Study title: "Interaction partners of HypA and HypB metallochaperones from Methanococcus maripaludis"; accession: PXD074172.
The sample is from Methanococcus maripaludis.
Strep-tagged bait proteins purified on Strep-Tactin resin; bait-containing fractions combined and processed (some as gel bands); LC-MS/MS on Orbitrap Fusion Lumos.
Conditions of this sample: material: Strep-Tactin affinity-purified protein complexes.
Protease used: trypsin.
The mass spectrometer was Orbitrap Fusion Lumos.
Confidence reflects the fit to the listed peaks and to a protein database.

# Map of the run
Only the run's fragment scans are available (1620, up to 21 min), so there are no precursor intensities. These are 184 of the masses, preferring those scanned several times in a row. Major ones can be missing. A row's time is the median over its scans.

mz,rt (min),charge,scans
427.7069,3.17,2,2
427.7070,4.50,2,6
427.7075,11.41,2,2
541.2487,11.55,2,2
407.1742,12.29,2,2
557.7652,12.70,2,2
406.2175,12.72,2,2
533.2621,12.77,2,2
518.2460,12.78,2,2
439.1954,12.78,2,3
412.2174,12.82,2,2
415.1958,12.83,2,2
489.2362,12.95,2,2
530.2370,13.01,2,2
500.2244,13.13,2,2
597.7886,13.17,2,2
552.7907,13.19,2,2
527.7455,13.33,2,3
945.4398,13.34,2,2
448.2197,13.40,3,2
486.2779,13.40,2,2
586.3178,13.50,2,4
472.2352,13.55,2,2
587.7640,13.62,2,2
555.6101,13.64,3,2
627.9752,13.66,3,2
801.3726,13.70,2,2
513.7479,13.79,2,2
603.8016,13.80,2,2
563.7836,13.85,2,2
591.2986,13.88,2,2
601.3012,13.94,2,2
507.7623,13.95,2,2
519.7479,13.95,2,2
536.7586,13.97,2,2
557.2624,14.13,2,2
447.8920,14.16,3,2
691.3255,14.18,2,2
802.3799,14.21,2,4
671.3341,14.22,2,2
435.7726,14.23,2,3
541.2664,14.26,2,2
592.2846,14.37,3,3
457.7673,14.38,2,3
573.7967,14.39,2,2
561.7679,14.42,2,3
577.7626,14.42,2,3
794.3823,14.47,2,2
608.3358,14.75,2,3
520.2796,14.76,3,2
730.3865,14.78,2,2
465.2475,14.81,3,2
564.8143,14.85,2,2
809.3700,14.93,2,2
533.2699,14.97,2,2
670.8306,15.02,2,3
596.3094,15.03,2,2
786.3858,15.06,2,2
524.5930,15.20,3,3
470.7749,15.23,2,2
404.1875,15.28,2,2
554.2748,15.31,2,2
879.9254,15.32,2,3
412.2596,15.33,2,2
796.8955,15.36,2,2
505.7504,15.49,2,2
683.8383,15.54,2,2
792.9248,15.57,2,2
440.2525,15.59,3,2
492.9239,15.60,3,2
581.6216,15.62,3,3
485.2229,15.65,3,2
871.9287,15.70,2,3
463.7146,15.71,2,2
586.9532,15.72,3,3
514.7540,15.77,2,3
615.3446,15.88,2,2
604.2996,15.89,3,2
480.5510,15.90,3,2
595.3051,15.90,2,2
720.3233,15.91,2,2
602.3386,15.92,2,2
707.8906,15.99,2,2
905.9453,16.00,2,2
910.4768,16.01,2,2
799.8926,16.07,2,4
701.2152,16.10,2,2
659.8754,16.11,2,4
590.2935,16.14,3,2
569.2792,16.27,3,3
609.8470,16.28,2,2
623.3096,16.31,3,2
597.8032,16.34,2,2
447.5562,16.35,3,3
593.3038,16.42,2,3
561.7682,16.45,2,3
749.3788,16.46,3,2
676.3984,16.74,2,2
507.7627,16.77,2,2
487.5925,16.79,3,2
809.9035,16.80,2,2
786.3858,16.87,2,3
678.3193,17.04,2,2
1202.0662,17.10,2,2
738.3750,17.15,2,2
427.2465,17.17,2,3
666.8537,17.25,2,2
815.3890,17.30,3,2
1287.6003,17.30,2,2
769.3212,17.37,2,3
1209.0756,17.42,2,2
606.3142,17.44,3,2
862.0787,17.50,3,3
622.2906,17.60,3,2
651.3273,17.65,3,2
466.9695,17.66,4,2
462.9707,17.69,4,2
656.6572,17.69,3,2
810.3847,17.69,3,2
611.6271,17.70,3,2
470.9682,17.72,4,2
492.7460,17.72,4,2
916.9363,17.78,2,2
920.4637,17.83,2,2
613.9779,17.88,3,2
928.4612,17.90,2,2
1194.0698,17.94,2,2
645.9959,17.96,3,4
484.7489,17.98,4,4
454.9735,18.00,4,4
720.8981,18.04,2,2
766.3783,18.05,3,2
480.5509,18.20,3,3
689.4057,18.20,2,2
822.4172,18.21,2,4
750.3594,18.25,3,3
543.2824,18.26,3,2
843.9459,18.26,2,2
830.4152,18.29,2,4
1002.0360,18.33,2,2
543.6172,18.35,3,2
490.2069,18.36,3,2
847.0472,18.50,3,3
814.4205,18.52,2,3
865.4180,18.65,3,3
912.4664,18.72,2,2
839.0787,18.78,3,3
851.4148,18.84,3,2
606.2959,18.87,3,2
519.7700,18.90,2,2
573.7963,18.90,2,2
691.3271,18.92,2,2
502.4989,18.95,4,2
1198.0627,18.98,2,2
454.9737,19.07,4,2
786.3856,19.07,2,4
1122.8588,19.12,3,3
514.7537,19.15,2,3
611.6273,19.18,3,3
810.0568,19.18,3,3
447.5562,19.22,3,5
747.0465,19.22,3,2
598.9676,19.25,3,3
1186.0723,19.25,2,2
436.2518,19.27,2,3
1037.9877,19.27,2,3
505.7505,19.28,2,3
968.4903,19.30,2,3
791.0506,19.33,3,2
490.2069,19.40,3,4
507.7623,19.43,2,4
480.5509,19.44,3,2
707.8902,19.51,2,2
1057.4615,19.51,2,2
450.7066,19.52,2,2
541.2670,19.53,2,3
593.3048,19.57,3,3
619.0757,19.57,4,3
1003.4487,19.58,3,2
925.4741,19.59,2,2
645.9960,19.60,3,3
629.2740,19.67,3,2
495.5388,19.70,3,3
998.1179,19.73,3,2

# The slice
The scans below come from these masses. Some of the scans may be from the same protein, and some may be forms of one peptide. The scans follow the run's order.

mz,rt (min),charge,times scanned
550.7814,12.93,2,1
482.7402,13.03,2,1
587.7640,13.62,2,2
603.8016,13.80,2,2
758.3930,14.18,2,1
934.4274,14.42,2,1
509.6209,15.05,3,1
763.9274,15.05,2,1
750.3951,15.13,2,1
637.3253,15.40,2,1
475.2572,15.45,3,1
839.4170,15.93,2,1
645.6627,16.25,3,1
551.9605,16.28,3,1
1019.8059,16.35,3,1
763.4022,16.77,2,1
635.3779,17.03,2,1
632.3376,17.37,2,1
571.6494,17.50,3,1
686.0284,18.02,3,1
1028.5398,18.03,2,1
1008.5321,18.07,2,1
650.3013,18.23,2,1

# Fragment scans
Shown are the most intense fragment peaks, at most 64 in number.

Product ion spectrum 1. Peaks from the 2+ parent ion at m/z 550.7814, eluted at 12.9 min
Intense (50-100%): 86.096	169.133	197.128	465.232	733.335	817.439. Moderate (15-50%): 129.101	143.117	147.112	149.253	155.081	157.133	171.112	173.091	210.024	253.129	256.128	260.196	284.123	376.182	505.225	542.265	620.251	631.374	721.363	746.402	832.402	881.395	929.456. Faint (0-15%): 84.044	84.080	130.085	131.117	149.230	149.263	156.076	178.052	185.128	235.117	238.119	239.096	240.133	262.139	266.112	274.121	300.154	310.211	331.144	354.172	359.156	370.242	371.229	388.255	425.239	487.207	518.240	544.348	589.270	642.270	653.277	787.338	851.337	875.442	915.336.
Best hit: [Delta:H(2)C(2)]-EQADSGVQLK
P(correct): 0.85
Alternatives: nothing close
From: ABC transporter substrate-binding protein (H0S71_02985, A0A8T3VW04)
Peak assignments: 84.044 [E-18 immonium], 84.080 [K-17 immonium], 86.096 [L/I immonium], 129.101 [y1-18], 130.085 [y1-17], 147.112 [y1], 256.128 [a2], 260.196 [y2], 266.112 [b2-18], 284.123 [b2], 359.156 [internal-DSGV], 370.242 [y3-18], 371.229 [y3-17], 388.255 [y3], 542.265 [prec-17^2+], 544.348 [y5], 631.374 [y6], 746.402 [y7], 817.439 [y8]

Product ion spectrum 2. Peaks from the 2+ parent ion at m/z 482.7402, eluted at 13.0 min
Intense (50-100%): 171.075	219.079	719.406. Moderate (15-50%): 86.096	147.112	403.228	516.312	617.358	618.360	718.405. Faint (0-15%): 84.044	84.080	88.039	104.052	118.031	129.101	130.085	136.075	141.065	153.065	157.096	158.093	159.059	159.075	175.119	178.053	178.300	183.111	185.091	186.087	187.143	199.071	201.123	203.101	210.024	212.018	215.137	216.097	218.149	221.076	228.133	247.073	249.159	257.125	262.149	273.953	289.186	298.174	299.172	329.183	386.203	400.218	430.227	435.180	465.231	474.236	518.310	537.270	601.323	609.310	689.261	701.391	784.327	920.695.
Best hit: DMTTLNAAK
P(correct): 0.99
Alternatives: nothing close
From: Acetyl-CoA C-acetyltransferase (H0S71_02745, A0A2L1CCD4)
Peak assignments: 84.080 [K-17 immonium], 86.096 [L/I immonium], 88.039 [a1], 104.052 [M immonium], 129.101 [y1-18], 130.085 [y1-17], 147.112 [y1], 158.093 [internal-NA-28], 185.091 [internal-TT-18], 186.087 [internal-NA], 187.143 [internal-TL-28], 201.123 [y2-17], 203.101 [internal-TT], 215.137 [internal-TL], 218.149 [y2], 219.079 [a2], 228.133 [internal-LN], 247.073 [b2], 257.125 [internal-NAA], 289.186 [y3], 299.172 [internal-LNA], 329.183 [internal-TLN], 386.203 [y4-17], 400.218 [internal-TLNA], 403.228 [y4], 430.227 [internal-TTLN], 516.312 [y5], 617.358 [y6], 718.405 [y7]

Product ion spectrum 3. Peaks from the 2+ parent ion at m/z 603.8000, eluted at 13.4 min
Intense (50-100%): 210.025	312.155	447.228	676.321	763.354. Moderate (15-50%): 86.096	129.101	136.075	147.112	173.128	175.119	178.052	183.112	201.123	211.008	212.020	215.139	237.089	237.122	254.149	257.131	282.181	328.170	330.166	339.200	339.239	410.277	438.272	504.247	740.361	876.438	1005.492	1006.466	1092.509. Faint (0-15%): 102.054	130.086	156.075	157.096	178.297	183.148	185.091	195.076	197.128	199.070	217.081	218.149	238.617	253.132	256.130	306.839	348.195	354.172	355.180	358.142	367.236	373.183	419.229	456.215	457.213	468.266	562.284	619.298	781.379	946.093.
Best hit: ISELSGGMQQR via the M+1 peak
P(correct): 0.99
Alternatives: nothing close
From: Glycine betaine/proline transport system ATP-binding protein (HNP85_000567, A0A8T4CL50)
Peak assignments: 86.096 [L/I immonium], 102.054 [E immonium], 173.128 [a2], 175.119 [y1], 183.112 [b2-18], 201.123 [b2], 312.155 [b3-18], 330.166 [b3], 562.284 [y4], 619.298 [y5], 676.321 [y6], 763.354 [y7], 876.438 [y8], 1005.492 [y9], 1092.509 [y10]

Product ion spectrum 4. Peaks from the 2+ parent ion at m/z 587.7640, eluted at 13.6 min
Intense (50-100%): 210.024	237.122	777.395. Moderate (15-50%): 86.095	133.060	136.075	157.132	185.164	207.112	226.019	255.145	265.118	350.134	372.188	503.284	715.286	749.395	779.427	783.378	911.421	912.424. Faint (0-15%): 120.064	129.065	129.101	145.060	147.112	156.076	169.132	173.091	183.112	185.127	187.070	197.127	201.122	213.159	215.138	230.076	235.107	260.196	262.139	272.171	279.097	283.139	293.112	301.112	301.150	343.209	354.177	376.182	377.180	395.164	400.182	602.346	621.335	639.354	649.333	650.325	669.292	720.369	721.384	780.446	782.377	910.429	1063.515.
Best hit: TYELYENDK
P(correct): 0.40
Alternatives: nothing close
From: ABC transporter substrate-binding protein (H0S71_02985, A0A8T3VW04), if the peptide is right
Peak assignments: 86.095 [L/I immonium], 129.101 [y1-18], 136.075 [Y immonium], 147.112 [y1], 237.122 [a2], 262.139 [y2], 265.118 [b2], 376.182 [y3]

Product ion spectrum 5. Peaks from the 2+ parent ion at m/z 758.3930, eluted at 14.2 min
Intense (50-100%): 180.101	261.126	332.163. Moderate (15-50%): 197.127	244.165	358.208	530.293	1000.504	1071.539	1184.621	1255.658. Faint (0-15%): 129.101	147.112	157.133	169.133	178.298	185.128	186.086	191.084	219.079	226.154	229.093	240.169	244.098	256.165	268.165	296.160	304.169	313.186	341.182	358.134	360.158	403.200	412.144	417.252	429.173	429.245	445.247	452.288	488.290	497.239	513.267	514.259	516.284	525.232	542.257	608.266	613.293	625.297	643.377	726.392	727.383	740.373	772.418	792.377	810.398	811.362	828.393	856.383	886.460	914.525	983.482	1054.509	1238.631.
Best hit: LM[Oxidation]ALANNEITANPK
P(correct): 0.99
Alternatives: nothing close
From: ABC transporter substrate-binding protein (H0S71_02985, A0A8T3VW04)
Peak assignments: 129.101 [y1-18], 147.112 [y1], 157.133 [internal-AL-28], 185.128 [internal-AL], 186.086 [internal-AN], 191.084 [internal-M[Oxidation]A-28], 197.127 [b2-64], 219.079 [internal-M[Oxidation]A], 226.154 [y2-18], 229.093 [internal-NN], 244.165 [y2], 256.165 [internal-ALA], 261.126 [b2], 268.165 [b3-64], 304.169 [a3], 332.163 [b3], 341.182 [y3-17], 358.134 [internal-NNE], 358.208 [y3], 403.200 [internal-M[Oxidation]ALA], 417.252 [a4], 429.173 [internal-ANNE], 429.245 [y4], 445.247 [b4], 452.288 [b5-64], 488.290 [a5], 513.267 [y5-17], 516.284 [b5], 530.293 [y5], 643.377 [y6], 726.392 [prec-64^2+], 772.418 [y7], 856.383 [b8-17], 886.460 [y8], 983.482 [y9-17], 1000.504 [y9], 1054.509 [y10-17], 1071.539 [y10], 1184.621 [y11], 1238.631 [y12-17], 1255.658 [y12]

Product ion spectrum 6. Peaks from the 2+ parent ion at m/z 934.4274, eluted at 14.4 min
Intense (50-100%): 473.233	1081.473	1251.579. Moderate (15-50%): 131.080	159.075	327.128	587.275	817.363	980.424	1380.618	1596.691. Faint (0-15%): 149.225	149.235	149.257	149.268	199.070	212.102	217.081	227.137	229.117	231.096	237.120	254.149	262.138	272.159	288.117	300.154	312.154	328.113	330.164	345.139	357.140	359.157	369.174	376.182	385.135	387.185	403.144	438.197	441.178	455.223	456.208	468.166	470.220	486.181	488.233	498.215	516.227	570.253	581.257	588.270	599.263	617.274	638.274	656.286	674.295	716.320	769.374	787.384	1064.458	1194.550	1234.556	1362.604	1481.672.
Best hit: SALDTEGITYTENPNDK
P(correct): 0.99
Alternatives: nothing close
From: ABC transporter substrate-binding protein (H0S71_02985, A0A8T3VW04)
Peak assignments: 131.080 [a2], 159.075 [b2], 199.070 [internal-DT-18], 212.102 [internal-NP], 217.081 [internal-DT], 229.117 [internal-LD], 231.096 [internal-TE], 254.149 [b3-18], 262.138 [y2], 272.159 [b3], 288.117 [internal-TEG], 300.154 [internal-ALD], 312.154 [internal-LDT-18], 327.128 [internal-PND], 330.164 [internal-LDT], 345.139 [internal-TEN], 359.157 [y3-17], 369.174 [b4-18], 376.182 [y3], 387.185 [b4], 403.144 [internal-DTEG], 455.223 [y4-18], 456.208 [y4-17], 470.220 [b5-18], 473.233 [y4], 488.233 [b5], 570.253 [y5-17], 587.275 [y5], 599.263 [b6-18], 617.274 [b6], 656.286 [b7-18], 674.295 [b7], 716.320 [y6], 769.374 [b8-18], 787.384 [b8], 817.363 [y7], 980.424 [y8], 1081.473 [y9], 1194.550 [y10], 1234.556 [y11-17], 1251.579 [y11], 1362.604 [y12-18], 1380.618 [y12], 1481.672 [y13], 1596.691 [y14]

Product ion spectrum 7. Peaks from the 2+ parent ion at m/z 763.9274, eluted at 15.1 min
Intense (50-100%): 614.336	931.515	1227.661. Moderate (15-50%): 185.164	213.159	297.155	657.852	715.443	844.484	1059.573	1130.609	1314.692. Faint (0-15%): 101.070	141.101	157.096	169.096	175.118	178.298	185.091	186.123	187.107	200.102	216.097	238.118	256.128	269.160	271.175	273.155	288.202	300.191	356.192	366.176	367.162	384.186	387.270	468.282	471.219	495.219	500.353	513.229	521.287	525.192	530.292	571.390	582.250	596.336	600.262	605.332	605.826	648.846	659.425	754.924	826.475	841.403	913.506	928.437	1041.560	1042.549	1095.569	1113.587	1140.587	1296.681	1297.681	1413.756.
Best hit: IVSPAQSEGSAIVIR
P(correct): 0.99
Alternatives: nothing close
From: ABC transporter substrate-binding protein (H0S71_02985, A0A8T3VW04)
Peak assignments: 101.070 [Q immonium], 141.101 [internal-PA-28], 157.096 [internal-SP-28], 169.096 [internal-PA], 175.118 [y1], 185.091 [internal-SP], 185.164 [a2], 187.107 [internal-VS], 200.102 [internal-AQ], 213.159 [b2], 216.097 [internal-QS], 238.118 [internal-SPA-18], 256.128 [internal-SPA], 271.175 [y2-17], 288.202 [y2], 297.155 [internal-PAQ], 300.191 [b3], 384.186 [internal-SPAQ], 387.270 [y3], 468.282 [b5], 500.353 [y4], 513.229 [internal-PAQSE], 521.287 [y10-18^2+], 530.292 [y10^2+], 571.390 [y5], 596.336 [b6], 605.332 [y12-18^2+], 605.826 [y12-17^2+], 614.336 [y12^2+], 648.846 [y13-18^2+], 657.852 [y13^2+], 715.443 [y7], 754.924 [prec-18^2+], 826.475 [y8-18], 844.484 [y8], 913.506 [y9-18], 931.515 [y9], 1041.560 [y10-18], 1042.549 [y10-17], 1059.573 [y10], 1113.587 [y11-17], 1130.609 [y11], 1140.587 [b12], 1227.661 [y12], 1296.681 [y13-18], 1297.681 [y13-18 13C], 1314.692 [y13], 1413.756 [y14]

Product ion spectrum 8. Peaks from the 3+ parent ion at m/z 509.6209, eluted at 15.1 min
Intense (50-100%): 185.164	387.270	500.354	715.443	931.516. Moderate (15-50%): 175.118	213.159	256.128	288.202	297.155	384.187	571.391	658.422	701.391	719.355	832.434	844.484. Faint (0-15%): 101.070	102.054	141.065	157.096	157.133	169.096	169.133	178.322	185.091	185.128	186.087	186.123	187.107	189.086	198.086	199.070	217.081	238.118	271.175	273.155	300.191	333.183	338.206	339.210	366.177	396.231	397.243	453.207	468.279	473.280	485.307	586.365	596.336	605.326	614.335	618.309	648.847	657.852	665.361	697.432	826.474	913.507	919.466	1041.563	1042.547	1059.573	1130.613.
Same neutral mass as scan 7, at another charge and at about the same time. Recurring here: scan 7's y5, y7, y8, y9, y10, y11, y12^2+ and y13^2+.
Best hit: IVSPAQSEGSAIVIR
P(correct): 0.99
Alternatives: nothing close
From: ABC transporter substrate-binding protein (H0S71_02985, A0A8T3VW04)
Peak assignments: 101.070 [Q immonium], 102.054 [E immonium], 157.096 [internal-SP-28], 157.133 [internal-AI-28], 169.096 [internal-PA], 175.118 [y1], 185.091 [internal-SP], 185.128 [internal-AI], 185.164 [a2], 187.107 [internal-VS], 189.086 [internal-SE-28], 199.070 [internal-SE-18], 213.159 [b2], 217.081 [internal-SE], 238.118 [internal-SPA-18], 256.128 [internal-SPA], 271.175 [y2-17], 288.202 [y2], 297.155 [internal-PAQ], 300.191 [b3], 384.187 [internal-SPAQ], 387.270 [y3], 397.243 [b4], 468.279 [b5], 500.354 [y4], 571.391 [y5], 596.336 [b6], 605.326 [y12-18^2+], 614.335 [y12^2+], 648.847 [y13-18^2+], 657.852 [y13^2+], 658.422 [y6], 665.361 [b7-18], 697.432 [y7-18], 715.443 [y7], 826.474 [y8-18], 844.484 [y8], 913.507 [y9-18], 931.516 [y9], 1041.563 [y10-18], 1042.547 [y10-17], 1059.573 [y10], 1130.613 [y11]

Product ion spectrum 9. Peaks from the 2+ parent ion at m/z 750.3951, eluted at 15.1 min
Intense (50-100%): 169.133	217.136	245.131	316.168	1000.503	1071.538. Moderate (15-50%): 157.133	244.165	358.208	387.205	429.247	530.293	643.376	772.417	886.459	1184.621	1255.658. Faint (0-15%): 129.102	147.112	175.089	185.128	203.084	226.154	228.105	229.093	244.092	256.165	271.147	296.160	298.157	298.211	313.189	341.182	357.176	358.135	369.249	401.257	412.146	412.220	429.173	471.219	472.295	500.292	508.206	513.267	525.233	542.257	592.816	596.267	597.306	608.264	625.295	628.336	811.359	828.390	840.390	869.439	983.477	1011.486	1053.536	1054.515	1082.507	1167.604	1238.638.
Compared with scan 5, the neutral mass is about 16.00 Da lighter. Recurring here: scan 5's y3, y5, y6, y7, y8, y9, y11 and y12. Moved by the same mass: scan 5's b2 to 245.131, b3 to 316.168, b4 to 429.247, b5 to 500.292.
Best hit: LMALANNEITANPK
P(correct): 0.99
Alternatives: nothing close
From: ABC transporter substrate-binding protein (H0S71_02985, A0A8T3VW04)
Peak assignments: 129.102 [y1-18], 147.112 [y1], 157.133 [internal-AL-28], 175.089 [internal-MA-28], 185.128 [internal-AL], 203.084 [internal-MA], 217.136 [a2], 226.154 [y2-18], 229.093 [internal-NN], 244.092 [internal-NE], 244.165 [y2], 245.131 [b2], 256.165 [internal-ALA], 298.157 [b3-18], 316.168 [b3], 341.182 [y3-17], 357.176 [internal-NEI], 358.135 [internal-NNE], 358.208 [y3], 387.205 [internal-MALA], 401.257 [a4], 412.220 [y4-17], 429.173 [internal-ANNE], 429.247 [b4], 471.219 [internal-NNEI], 472.295 [a5], 500.292 [b5], 513.267 [y5-17], 530.293 [y5], 592.816 [y11^2+], 597.306 [b6-17], 628.336 [y12^2+], 643.376 [y6], 772.417 [y7], 840.390 [b8-17], 869.439 [y8-17], 886.459 [y8], 983.477 [y9-17], 1000.503 [y9], 1053.536 [b10-18], 1054.515 [b10-17], 1071.538 [b10], 1167.604 [y11-17], 1184.621 [y11], 1255.658 [y12]

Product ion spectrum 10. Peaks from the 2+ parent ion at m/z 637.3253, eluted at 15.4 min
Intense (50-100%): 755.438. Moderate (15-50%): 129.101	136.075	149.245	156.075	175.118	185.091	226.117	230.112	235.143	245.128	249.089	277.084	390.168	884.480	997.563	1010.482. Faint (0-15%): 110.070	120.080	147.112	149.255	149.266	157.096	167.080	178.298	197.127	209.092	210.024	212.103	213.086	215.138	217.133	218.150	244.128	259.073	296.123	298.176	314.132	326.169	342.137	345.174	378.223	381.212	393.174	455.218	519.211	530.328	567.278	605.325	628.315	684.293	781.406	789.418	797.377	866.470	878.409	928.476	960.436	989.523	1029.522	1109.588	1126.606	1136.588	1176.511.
Best hit: M[Oxidation]EIEPQLLER
P(correct): 0.90
Alternatives: nothing close
From: Translation initiation factor 2 subunit gamma (eif2g, Q6LXY6)
Peak assignments: 175.118 [y1], 213.086 [b2-64], 249.089 [a2], 259.073 [b2-18], 277.084 [b2], 326.169 [b3-64], 378.223 [y6^2+], 390.168 [b3], 519.211 [b4], 530.328 [y4], 605.325 [prec-64^2+], 628.315 [prec-18^2+], 755.438 [y6], 866.470 [y7-18], 884.480 [y7], 997.563 [y8], 1109.588 [y9-17], 1126.606 [y9]

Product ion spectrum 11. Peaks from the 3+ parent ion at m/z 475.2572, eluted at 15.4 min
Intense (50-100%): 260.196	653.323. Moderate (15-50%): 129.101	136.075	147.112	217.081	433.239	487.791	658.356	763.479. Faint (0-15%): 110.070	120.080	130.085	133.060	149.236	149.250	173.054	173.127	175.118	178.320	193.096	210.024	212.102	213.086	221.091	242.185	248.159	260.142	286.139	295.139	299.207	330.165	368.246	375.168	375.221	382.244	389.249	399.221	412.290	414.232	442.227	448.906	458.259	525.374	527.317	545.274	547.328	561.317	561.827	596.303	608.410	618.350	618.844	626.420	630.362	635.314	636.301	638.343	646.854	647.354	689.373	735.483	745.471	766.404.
Best hit: MKDVAIIGYGQTK
P(correct): 0.99
Alternatives: nothing close
From: Acetyl-CoA C-acetyltransferase (H0S71_02745, A0A2L1CCD4)
Peak assignments: 129.101 [y1-18], 130.085 [y1-17], 136.075 [Y immonium], 147.112 [y1], 248.159 [y2], 260.142 [b2], 286.139 [internal-DVA], 375.168 [b3], 399.221 [internal-DVAI], 414.232 [internal-KDVA], 433.239 [y4], 545.274 [b5], 596.303 [y5], 630.362 [a6], 635.314 [y6-18], 636.301 [y6-17], 638.343 [y12-17^2+], 646.854 [y12^2+], 647.354 [y12^2+ 13C], 653.323 [y6], 658.356 [b6], 766.404 [y7]

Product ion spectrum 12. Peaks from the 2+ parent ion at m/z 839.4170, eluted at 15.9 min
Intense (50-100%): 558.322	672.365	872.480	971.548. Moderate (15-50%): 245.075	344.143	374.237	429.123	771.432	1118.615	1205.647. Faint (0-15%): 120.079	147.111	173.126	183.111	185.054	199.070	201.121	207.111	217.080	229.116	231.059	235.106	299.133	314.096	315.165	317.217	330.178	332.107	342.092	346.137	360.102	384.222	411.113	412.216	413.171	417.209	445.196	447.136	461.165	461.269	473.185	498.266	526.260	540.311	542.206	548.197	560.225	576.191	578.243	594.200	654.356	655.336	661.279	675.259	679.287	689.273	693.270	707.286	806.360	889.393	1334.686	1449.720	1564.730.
Best hit: IDDESFVTVNPSGGLK
P(correct): 0.99
Alternatives: nothing close
From: Acetyl-CoA C-acetyltransferase (H0S71_02745, A0A2L1CCD4)
Peak assignments: 120.079 [F immonium], 147.111 [y1], 199.070 [internal-ES-18], 201.121 [a2], 207.111 [internal-SF-28], 217.080 [internal-ES], 229.116 [b2], 231.059 [internal-DD], 235.106 [internal-SF], 245.075 [internal-DE], 299.133 [internal-NPS], 314.096 [internal-DES-18], 315.165 [internal-TVN], 317.217 [y3], 332.107 [internal-DES], 342.092 [internal-DDE-18], 344.143 [b3], 360.102 [internal-DDE], 374.237 [y4], 412.216 [internal-TVNP], 447.136 [internal-DDES], 461.269 [y5], 473.185 [b4], 540.311 [y6-18], 542.206 [b5-18], 558.322 [y6], 654.356 [y7-18], 655.336 [y7-17], 672.365 [y7], 679.287 [a6], 689.273 [b6-18], 707.286 [b6], 771.432 [y8], 806.360 [b7], 872.480 [y9], 889.393 [b8-18], 971.548 [y10], 1118.615 [y11], 1205.647 [y12], 1334.686 [y13], 1449.720 [y14], 1564.730 [y15]

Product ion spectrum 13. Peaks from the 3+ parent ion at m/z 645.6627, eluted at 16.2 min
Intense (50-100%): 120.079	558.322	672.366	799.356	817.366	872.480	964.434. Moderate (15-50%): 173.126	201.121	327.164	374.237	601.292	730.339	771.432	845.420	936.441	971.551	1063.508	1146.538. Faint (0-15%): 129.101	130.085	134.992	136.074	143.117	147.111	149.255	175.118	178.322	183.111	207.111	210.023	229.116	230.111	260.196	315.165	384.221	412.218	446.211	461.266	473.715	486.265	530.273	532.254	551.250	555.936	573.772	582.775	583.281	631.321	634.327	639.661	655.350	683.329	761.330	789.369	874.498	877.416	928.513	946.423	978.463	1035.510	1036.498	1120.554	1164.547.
Compared with scan 12, this peptide measures about 257.15 Da heavier. The peaks in common include that scan's y1, y4, y5, y6, y7, y8, y9 and y10. Moved by the same mass: that scan's b2 to 486.265 (b4 here), b3 to 601.292 (b5 here), b4 to 730.339 (b6 here), b6 to 964.434 (b8 here), b7 to 1063.508 (b9 here).
Best hit: TRIDDESFVTVNPSGGLK
P(correct): 0.99
Alternatives: nothing close
From: Acetyl-CoA C-acetyltransferase (H0S71_02745, A0A2L1CCD4)
Peak assignments: 120.079 [F immonium], 129.101 [y1-18], 130.085 [y1-17], 147.111 [y1], 173.126 [internal-VT-28], 183.111 [internal-VT-18], 201.121 [internal-VT], 229.116 [internal-ID], 260.196 [y2], 315.165 [internal-TVN], 374.237 [y4], 412.218 [internal-TVNP], 461.266 [y5], 473.715 [b8-18^2+], 486.265 [b4], 532.254 [b9^2+], 558.322 [y6], 573.772 [b10-18^2+], 582.775 [b10^2+], 583.281 [b5-18], 601.292 [b5], 639.661 [prec-18^3+], 672.366 [y7], 730.339 [b6], 771.432 [y8], 789.369 [a7], 799.356 [b7-18], 817.366 [b7], 872.480 [y9], 936.441 [a8], 946.423 [b8-18], 964.434 [b8], 971.551 [y10], 1035.510 [a9], 1063.508 [b9], 1146.538 [b10-18], 1164.547 [b10]

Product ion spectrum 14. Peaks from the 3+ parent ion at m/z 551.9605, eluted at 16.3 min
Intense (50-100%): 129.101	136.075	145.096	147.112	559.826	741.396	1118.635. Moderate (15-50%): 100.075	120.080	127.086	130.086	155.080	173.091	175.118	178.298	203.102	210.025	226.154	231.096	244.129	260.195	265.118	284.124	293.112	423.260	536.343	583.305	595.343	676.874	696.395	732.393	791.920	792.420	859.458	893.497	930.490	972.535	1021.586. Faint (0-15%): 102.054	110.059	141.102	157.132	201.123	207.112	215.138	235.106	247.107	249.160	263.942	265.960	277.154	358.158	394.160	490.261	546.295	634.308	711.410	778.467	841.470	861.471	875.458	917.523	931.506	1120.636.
Best hit: ATEYAPKDEIIYIK
P(correct): 0.99
Alternatives: nothing close
From: Acetyl-CoA C-acetyltransferase (H0S71_02745, A0A2L1CCD4)
Peak assignments: 102.054 [E immonium], 129.101 [y1-18], 130.086 [y1-17], 136.075 [Y immonium], 145.096 [a2], 147.112 [y1], 155.080 [b2-18], 173.091 [b2], 203.102 [internal-TE-28], 207.112 [internal-YA-28], 226.154 [internal-PK], 231.096 [internal-TE], 235.106 [internal-YA], 244.129 [internal-KD], 249.160 [internal-IY-28], 260.195 [y2], 265.118 [internal-EY-28], 277.154 [internal-IY], 284.124 [b3-18], 293.112 [internal-EY], 358.158 [internal-DEI], 394.160 [internal-TEY], 423.260 [y3], 536.343 [y4], 559.826 [y9^2+], 583.305 [internal-PKDEI], 595.343 [y10^2+], 676.874 [y11^2+], 732.393 [y12-18^2+], 741.396 [y12^2+], 778.467 [y6], 791.920 [y13^2+], 792.420 [y13^2+ 13C], 893.497 [y7], 1021.586 [y8], 1118.635 [y9]

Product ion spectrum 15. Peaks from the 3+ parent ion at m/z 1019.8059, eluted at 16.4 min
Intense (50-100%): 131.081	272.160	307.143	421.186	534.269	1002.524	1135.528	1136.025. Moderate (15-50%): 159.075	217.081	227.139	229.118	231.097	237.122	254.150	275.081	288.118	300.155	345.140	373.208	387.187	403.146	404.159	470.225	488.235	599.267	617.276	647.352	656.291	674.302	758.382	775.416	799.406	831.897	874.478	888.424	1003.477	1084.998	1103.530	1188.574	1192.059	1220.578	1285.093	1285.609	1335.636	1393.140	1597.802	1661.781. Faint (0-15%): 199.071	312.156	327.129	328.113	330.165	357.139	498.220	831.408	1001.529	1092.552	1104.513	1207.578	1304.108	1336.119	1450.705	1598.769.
Best hit: SALDTEGITYTENPNDKDAM[Oxidation]VQLINC[Carbamidomethyl]K via the M+1 peak
P(correct): 0.99
Alternatives: nothing close
From: ABC transporter substrate-binding protein (H0S71_02985, A0A8T3VW04)
Peak assignments: 131.081 [a2], 159.075 [b2], 199.071 [internal-DT-18], 217.081 [internal-DT], 229.118 [internal-LD], 231.097 [internal-TE], 254.150 [b3-18], 272.160 [b3], 275.081 [internal-NC[Carbamidomethyl]], 288.118 [internal-TEG], 300.155 [internal-ALD], 307.143 [y2], 312.156 [internal-LDT-18], 327.129 [internal-PND], 330.165 [internal-LDT], 345.140 [internal-TEN], 387.187 [b4], 403.146 [internal-DTEG], 404.159 [y3-17], 421.186 [y3], 470.225 [b5-18], 488.235 [b5], 534.269 [y4], 599.267 [b6-18], 617.276 [b6], 647.352 [y5], 656.291 [b7-18], 674.302 [b7], 758.382 [y6-17], 775.416 [y6], 799.406 [y14-64^2+], 831.408 [y14^2+], 874.478 [y7], 888.424 [b9], 1003.477 [y17^2+], 1084.998 [y18^2+], 1092.552 [y9], 1103.530 [y19-64^2+], 1135.528 [y19^2+], 1136.025 [y19^2+ 13C], 1188.574 [y21-64^2+], 1192.059 [y20^2+], 1207.578 [y10], 1220.578 [y21^2+], 1285.093 [y22^2+], 1335.636 [y23^2+], 1393.140 [y24^2+], 1450.705 [y12], 1597.802 [y14-64], 1661.781 [y14]

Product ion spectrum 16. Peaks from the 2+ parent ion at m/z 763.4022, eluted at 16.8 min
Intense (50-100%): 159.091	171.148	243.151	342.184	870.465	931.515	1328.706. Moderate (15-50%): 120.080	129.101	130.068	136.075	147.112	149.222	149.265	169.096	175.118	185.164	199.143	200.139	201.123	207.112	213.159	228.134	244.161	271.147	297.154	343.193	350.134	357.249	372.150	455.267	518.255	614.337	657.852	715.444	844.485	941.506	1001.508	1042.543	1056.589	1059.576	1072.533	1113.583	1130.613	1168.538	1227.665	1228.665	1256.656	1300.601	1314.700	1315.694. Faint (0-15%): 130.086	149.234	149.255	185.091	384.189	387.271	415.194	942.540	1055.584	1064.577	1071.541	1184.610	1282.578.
Best hit: [Delta:H(2)C(2)]-LMALANNEITANPK
P(correct): 0.40
Alternatives: nothing close
From: ABC transporter substrate-binding protein (H0S71_02985, A0A8T3VW04), if the peptide is right
Peak assignments: 129.101 [y1-18], 130.086 [y1-17], 147.112 [y1], 243.151 [a2], 244.161 [y2], 271.147 [b2], 342.184 [b3], 455.267 [b4], 1071.541 [y10], 1184.610 [y11]

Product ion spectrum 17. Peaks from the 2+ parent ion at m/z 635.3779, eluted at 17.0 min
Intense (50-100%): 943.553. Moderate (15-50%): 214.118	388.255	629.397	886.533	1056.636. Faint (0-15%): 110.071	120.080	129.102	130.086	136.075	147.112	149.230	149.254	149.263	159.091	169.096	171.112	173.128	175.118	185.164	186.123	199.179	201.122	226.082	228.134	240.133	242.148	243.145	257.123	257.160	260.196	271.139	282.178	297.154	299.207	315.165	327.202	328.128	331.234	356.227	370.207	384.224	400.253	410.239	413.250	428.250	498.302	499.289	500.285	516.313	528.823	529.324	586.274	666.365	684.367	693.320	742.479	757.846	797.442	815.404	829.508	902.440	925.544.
Best hit: GGVIGGSIIQGALK
P(correct): 0.99
Alternatives: nothing close
From: Translation initiation factor 2 subunit gamma (eif2g, Q6LXY6)
Peak assignments: 129.102 [y1-18], 130.086 [y1-17], 147.112 [y1], 171.112 [internal-IG], 173.128 [internal-SI-28], 186.123 [a3], 201.122 [internal-SI], 214.118 [b3], 228.134 [internal-IGG], 242.148 [internal-IQ], 257.123 [internal-QGA], 260.196 [y2], 299.207 [a4], 315.165 [internal-IGGS], 327.202 [b4], 331.234 [y3], 356.227 [a5], 370.207 [internal-IQGA], 384.224 [b5], 388.255 [y4], 499.289 [y5-17], 516.313 [y5], 528.823 [y11^2+], 529.324 [y11^2+ 13C], 629.397 [y6], 742.479 [y7], 829.508 [y8], 886.533 [y9], 925.544 [y10-18], 943.553 [y10], 1056.636 [y11]

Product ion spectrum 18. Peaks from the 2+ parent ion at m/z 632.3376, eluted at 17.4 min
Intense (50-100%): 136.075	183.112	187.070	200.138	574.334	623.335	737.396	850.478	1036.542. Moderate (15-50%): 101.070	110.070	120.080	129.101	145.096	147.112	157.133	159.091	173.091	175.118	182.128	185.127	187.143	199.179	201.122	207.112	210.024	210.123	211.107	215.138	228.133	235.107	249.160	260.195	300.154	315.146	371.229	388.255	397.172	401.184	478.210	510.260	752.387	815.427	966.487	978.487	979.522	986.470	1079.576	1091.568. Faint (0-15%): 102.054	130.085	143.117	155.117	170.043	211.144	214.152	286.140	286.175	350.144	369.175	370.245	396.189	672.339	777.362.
Best hit: QVGELYWQLK
P(correct): 0.99
Alternatives: nothing close
From: Acetyl-CoA C-acetyltransferase (H0S71_02745, A0A2L1CCD4)
Peak assignments: 101.070 [a1], 102.054 [E immonium], 129.101 [y1-18], 130.085 [y1-17], 136.075 [Y immonium], 147.112 [y1], 159.091 [W immonium], 187.070 [internal-GE], 200.138 [a2], 210.123 [b2-18], 211.107 [b2-17], 228.133 [b2], 260.195 [y2], 286.140 [internal-VGE], 300.154 [internal-GEL], 315.146 [internal-WQ], 370.245 [y3-18], 371.229 [y3-17], 388.255 [y3], 396.189 [b4-18], 397.172 [b4-17], 478.210 [internal-YWQ], 574.334 [y4], 623.335 [prec-18^2+], 672.339 [b6-18], 737.396 [y5], 850.478 [y6], 979.522 [y7], 986.470 [b8-18], 1036.542 [y8]

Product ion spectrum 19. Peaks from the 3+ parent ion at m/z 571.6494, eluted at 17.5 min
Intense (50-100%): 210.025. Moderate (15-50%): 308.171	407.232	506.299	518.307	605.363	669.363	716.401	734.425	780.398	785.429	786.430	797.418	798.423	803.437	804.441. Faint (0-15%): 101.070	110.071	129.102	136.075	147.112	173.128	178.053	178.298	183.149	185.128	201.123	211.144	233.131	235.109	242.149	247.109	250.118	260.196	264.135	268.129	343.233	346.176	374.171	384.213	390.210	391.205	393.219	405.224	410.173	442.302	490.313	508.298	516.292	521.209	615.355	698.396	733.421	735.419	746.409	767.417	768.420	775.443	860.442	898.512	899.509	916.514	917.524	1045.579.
Best hit: IGHPLPTSIQYVM[Oxidation]IK
P(correct): 0.99
Alternatives: nothing close
From: ABC transporter substrate-binding protein (H0S71_02985, A0A8T3VW04)
Peak assignments: 101.070 [Q immonium], 110.071 [H immonium], 129.102 [y1-18], 136.075 [Y immonium], 147.112 [y1], 173.128 [internal-SI-28], 183.149 [internal-PL-28], 201.123 [internal-SI], 211.144 [internal-PL], 242.149 [internal-IQ], 247.109 [internal-VM[Oxidation]], 260.196 [y2], 308.171 [b3], 343.233 [y3-64], 390.210 [y3-17], 393.219 [b8-18^2+], 405.224 [b4], 407.232 [y3], 410.173 [internal-YVM[Oxidation]], 442.302 [y4-64], 490.313 [a5], 506.299 [y4], 518.307 [b5], 605.363 [y5-64], 615.355 [b6], 669.363 [y5], 698.396 [b7-18], 716.401 [b7], 733.421 [y6-64], 775.443 [a8], 780.398 [y6-17], 785.429 [b8-18], 797.418 [y6], 803.437 [b8], 898.512 [b9-18], 916.514 [b9]

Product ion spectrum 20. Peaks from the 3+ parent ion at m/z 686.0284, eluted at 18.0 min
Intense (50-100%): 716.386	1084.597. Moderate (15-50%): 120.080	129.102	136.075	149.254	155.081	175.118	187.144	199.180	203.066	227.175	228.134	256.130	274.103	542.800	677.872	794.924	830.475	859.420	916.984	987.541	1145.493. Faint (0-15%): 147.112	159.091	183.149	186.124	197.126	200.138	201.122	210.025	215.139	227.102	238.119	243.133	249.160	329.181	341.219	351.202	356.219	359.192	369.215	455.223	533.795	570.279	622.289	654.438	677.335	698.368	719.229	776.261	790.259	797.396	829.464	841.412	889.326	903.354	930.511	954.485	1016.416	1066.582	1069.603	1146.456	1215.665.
Best hit: SDALSGSLAGIPGTLPETLEK
P(correct): 0.70
Alternatives: SDALSGSLAGLPGTLPETLEK (prob. 0.20)
These differ only by I and L, which have the same mass.
From: Translation initiation factor 2 subunit gamma (eif2g, Q6LXY6)
Peak assignments (top candidate): 129.102 [y1-18], 147.112 [y1], 203.066 [b2], 238.119 [internal-PGT-18], 256.130 [internal-PGT], 274.103 [b3], 329.181 [internal-ALSG], 369.215 [internal-IPGT], 533.795 [y10-18^2+], 542.800 [y10^2+], 570.279 [internal-PETLE], 698.368 [y6-18], 716.386 [y6], 829.464 [y7], 841.412 [b10-18], 859.420 [b10], 930.511 [y8], 954.485 [b11-18], 987.541 [y9], 1066.582 [y10-18], 1084.597 [y10]

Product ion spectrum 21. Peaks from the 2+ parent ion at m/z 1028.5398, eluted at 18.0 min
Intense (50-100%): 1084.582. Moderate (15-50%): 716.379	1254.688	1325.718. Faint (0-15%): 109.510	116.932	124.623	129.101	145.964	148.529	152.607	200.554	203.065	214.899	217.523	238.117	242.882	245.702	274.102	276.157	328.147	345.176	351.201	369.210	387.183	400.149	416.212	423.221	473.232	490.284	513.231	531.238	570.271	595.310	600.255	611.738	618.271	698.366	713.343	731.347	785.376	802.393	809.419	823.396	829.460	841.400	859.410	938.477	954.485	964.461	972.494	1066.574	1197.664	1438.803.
Best hit: SDALSGSLAGIPGTLPETLEK
P(correct): 0.75
Alternatives: SDALSGSLAGLPGTLPETLEK (prob. 0.20)
These differ only by I and L, which have the same mass.
From: Translation initiation factor 2 subunit gamma (eif2g, Q6LXY6)
Peak assignments (top candidate): 129.101 [y1-18], 203.065 [b2], 274.102 [b3], 276.157 [y2], 328.147 [internal-PET], 345.176 [internal-LSGS], 369.210 [internal-IPGT], 387.183 [b4], 490.284 [y4], 513.231 [b6-18], 531.238 [b6], 570.271 [internal-PETLE], 600.255 [b7-18], 618.271 [b7], 698.366 [y6-18], 713.343 [b8-18], 716.379 [y6], 731.347 [b8], 802.393 [b9], 829.460 [y7], 841.400 [b10-18], 859.410 [b10], 954.485 [b11-18], 972.494 [b11], 1066.574 [y10-18], 1084.582 [y10], 1197.664 [y11], 1254.688 [y12], 1325.718 [y13], 1438.803 [y14]

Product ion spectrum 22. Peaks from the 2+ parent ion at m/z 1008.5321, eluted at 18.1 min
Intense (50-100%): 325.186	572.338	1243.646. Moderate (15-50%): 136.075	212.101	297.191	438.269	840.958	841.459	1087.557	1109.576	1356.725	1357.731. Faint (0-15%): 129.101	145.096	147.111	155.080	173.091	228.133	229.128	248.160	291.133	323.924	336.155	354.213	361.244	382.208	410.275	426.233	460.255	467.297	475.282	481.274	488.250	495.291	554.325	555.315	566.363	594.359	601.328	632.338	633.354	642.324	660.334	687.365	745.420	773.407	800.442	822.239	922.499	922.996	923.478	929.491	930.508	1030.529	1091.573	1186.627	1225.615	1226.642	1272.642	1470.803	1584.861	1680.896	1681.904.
Best hit: TAYPGGLIGVGTELDPNLTK
P(correct): 0.99
Alternatives: nothing close
From: Translation initiation factor 2 subunit gamma (eif2g, Q6LXY6)
Peak assignments: 129.101 [y1-18], 136.075 [Y immonium], 145.096 [a2], 147.111 [y1], 155.080 [b2-18], 173.091 [b2], 212.101 [internal-PN], 228.133 [internal-NL], 248.160 [y2], 325.186 [internal-PNL], 336.155 [b3], 361.244 [y3], 426.233 [internal-PNLT], 438.269 [internal-PGGLI], 475.282 [y4], 495.291 [internal-PGGLIG], 554.325 [y5-18], 555.315 [y5-17], 572.338 [y5], 632.338 [a7], 642.324 [b7-18], 660.334 [b7], 687.365 [y6], 745.420 [a8], 773.407 [b8], 800.442 [y7], 840.958 [y17^2+], 841.459 [y17^2+ 13C], 922.499 [y18^2+], 922.996 [y18^2+ 13C], 929.491 [b10], 1030.529 [y9], 1087.557 [b12], 1186.627 [y11], 1225.615 [y12-18], 1226.642 [y12-17], 1243.646 [y12], 1356.725 [y13], 1357.731 [y13 13C], 1680.896 [y17], 1681.904 [y17 13C]

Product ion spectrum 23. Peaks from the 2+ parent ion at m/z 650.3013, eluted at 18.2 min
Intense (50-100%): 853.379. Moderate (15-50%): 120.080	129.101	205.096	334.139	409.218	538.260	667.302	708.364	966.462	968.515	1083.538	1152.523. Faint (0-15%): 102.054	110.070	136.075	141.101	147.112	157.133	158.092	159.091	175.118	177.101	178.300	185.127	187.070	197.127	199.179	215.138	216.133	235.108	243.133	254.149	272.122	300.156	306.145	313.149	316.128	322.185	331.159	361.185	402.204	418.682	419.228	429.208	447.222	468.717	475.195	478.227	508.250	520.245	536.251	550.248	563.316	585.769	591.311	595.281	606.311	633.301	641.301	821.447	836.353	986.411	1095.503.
Best hit: FGELWEESFR
P(correct): 0.99
Alternatives: nothing close
From: Acetyl-CoA C-acetyltransferase (H0S71_02745, A0A2L1CCD4)
Peak assignments: 102.054 [E immonium], 120.080 [F immonium], 158.092 [y1-17], 159.091 [W immonium], 175.118 [y1], 177.101 [a2], 187.070 [internal-GE], 205.096 [b2], 215.138 [internal-EL-28], 235.108 [internal-SF], 243.133 [internal-EL], 300.156 [internal-GEL], 306.145 [a3], 316.128 [b3-18], 322.185 [y2], 334.139 [b3], 409.218 [y3], 418.682 [y6-17^2+], 419.228 [a4], 429.208 [b4-18], 447.222 [b4], 520.245 [y4-18], 538.260 [y4], 633.301 [b5], 641.301 [prec-18^2+], 667.302 [y5], 836.353 [y6-17], 853.379 [y6], 966.462 [y7], 1095.503 [y8], 1152.523 [y9]

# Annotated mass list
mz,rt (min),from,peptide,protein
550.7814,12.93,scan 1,[Delta:H(2)C(2)]-EQADSGVQLK,ABC transporter substrate-binding protein (A0A8T3VW04)
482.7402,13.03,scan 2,DMTTLNAAK,Acetyl-CoA C-acetyltransferase (A0A2L1CCD4)
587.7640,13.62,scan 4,TYELYENDK (only a guess),"ABC transporter substrate-binding protein (A0A8T3VW04), if the peptide is right"
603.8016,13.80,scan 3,ISELSGGMQQR via the M+1 peak,Glycine betaine/proline transport system ATP-binding protein (A0A8T4CL50)
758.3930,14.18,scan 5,LM[Oxidation]ALANNEITANPK,ABC transporter substrate-binding protein (A0A8T3VW04)
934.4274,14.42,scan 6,SALDTEGITYTENPNDK,ABC transporter substrate-binding protein (A0A8T3VW04)
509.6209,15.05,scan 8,IVSPAQSEGSAIVIR,ABC transporter substrate-binding protein (A0A8T3VW04)
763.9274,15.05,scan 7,IVSPAQSEGSAIVIR,ABC transporter substrate-binding protein (A0A8T3VW04)
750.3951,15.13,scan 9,LMALANNEITANPK,ABC transporter substrate-binding protein (A0A8T3VW04)
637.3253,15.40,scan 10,M[Oxidation]EIEPQLLER,eif2g
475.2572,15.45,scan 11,MKDVAIIGYGQTK,Acetyl-CoA C-acetyltransferase (A0A2L1CCD4)
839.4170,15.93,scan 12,IDDESFVTVNPSGGLK,Acetyl-CoA C-acetyltransferase (A0A2L1CCD4)
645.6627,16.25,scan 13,TRIDDESFVTVNPSGGLK,Acetyl-CoA C-acetyltransferase (A0A2L1CCD4)
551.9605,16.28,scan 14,ATEYAPKDEIIYIK,Acetyl-CoA C-acetyltransferase (A0A2L1CCD4)
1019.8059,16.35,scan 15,SALDTEGITYTENPNDKDAM[Oxidation]VQLINC[Carbamidomethyl]K via the M+1 peak,ABC transporter substrate-binding protein (A0A8T3VW04)
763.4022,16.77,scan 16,[Delta:H(2)C(2)]-LMALANNEITANPK (only a guess),"ABC transporter substrate-binding protein (A0A8T3VW04), if the peptide is right"
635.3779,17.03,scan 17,GGVIGGSIIQGALK,eif2g
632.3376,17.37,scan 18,QVGELYWQLK,Acetyl-CoA C-acetyltransferase (A0A2L1CCD4)
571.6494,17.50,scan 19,IGHPLPTSIQYVM[Oxidation]IK,ABC transporter substrate-binding protein (A0A8T3VW04)
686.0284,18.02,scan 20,SDALSGSLAGIPGTLPETLEK (I or L uncertain),eif2g
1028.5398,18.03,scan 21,SDALSGSLAGIPGTLPETLEK (I or L uncertain),eif2g
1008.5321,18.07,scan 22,TAYPGGLIGVGTELDPNLTK,eif2g
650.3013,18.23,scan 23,FGELWEESFR,Acetyl-CoA C-acetyltransferase (A0A2L1CCD4)

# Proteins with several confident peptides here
- Scans 1, 5, 6, 7, 8, 9, 15 and 19: 6 peptides of ABC transporter substrate-binding protein (H0S71_02985, A0A8T3VW04). These scans cover residues 130-144, 161-212 and 288-301 of its 382 residues. Scans 4 and 16 may belong here too.
- Scans 2, 11, 12, 13, 14, 18 and 23: 7 peptides of Acetyl-CoA C-acetyltransferase (H0S71_02745, A0A2L1CCD4). These scans cover residues 1-23, 224-237, 253-261, 315-332 and 345-354 of its 392 residues.
- Scans 10, 17, 20, 21 and 22: 4 peptides of Translation initiation factor 2 subunit gamma (eif2g, Q6LXY6). These scans cover residues 232-245 and 285-335 of its 410 residues.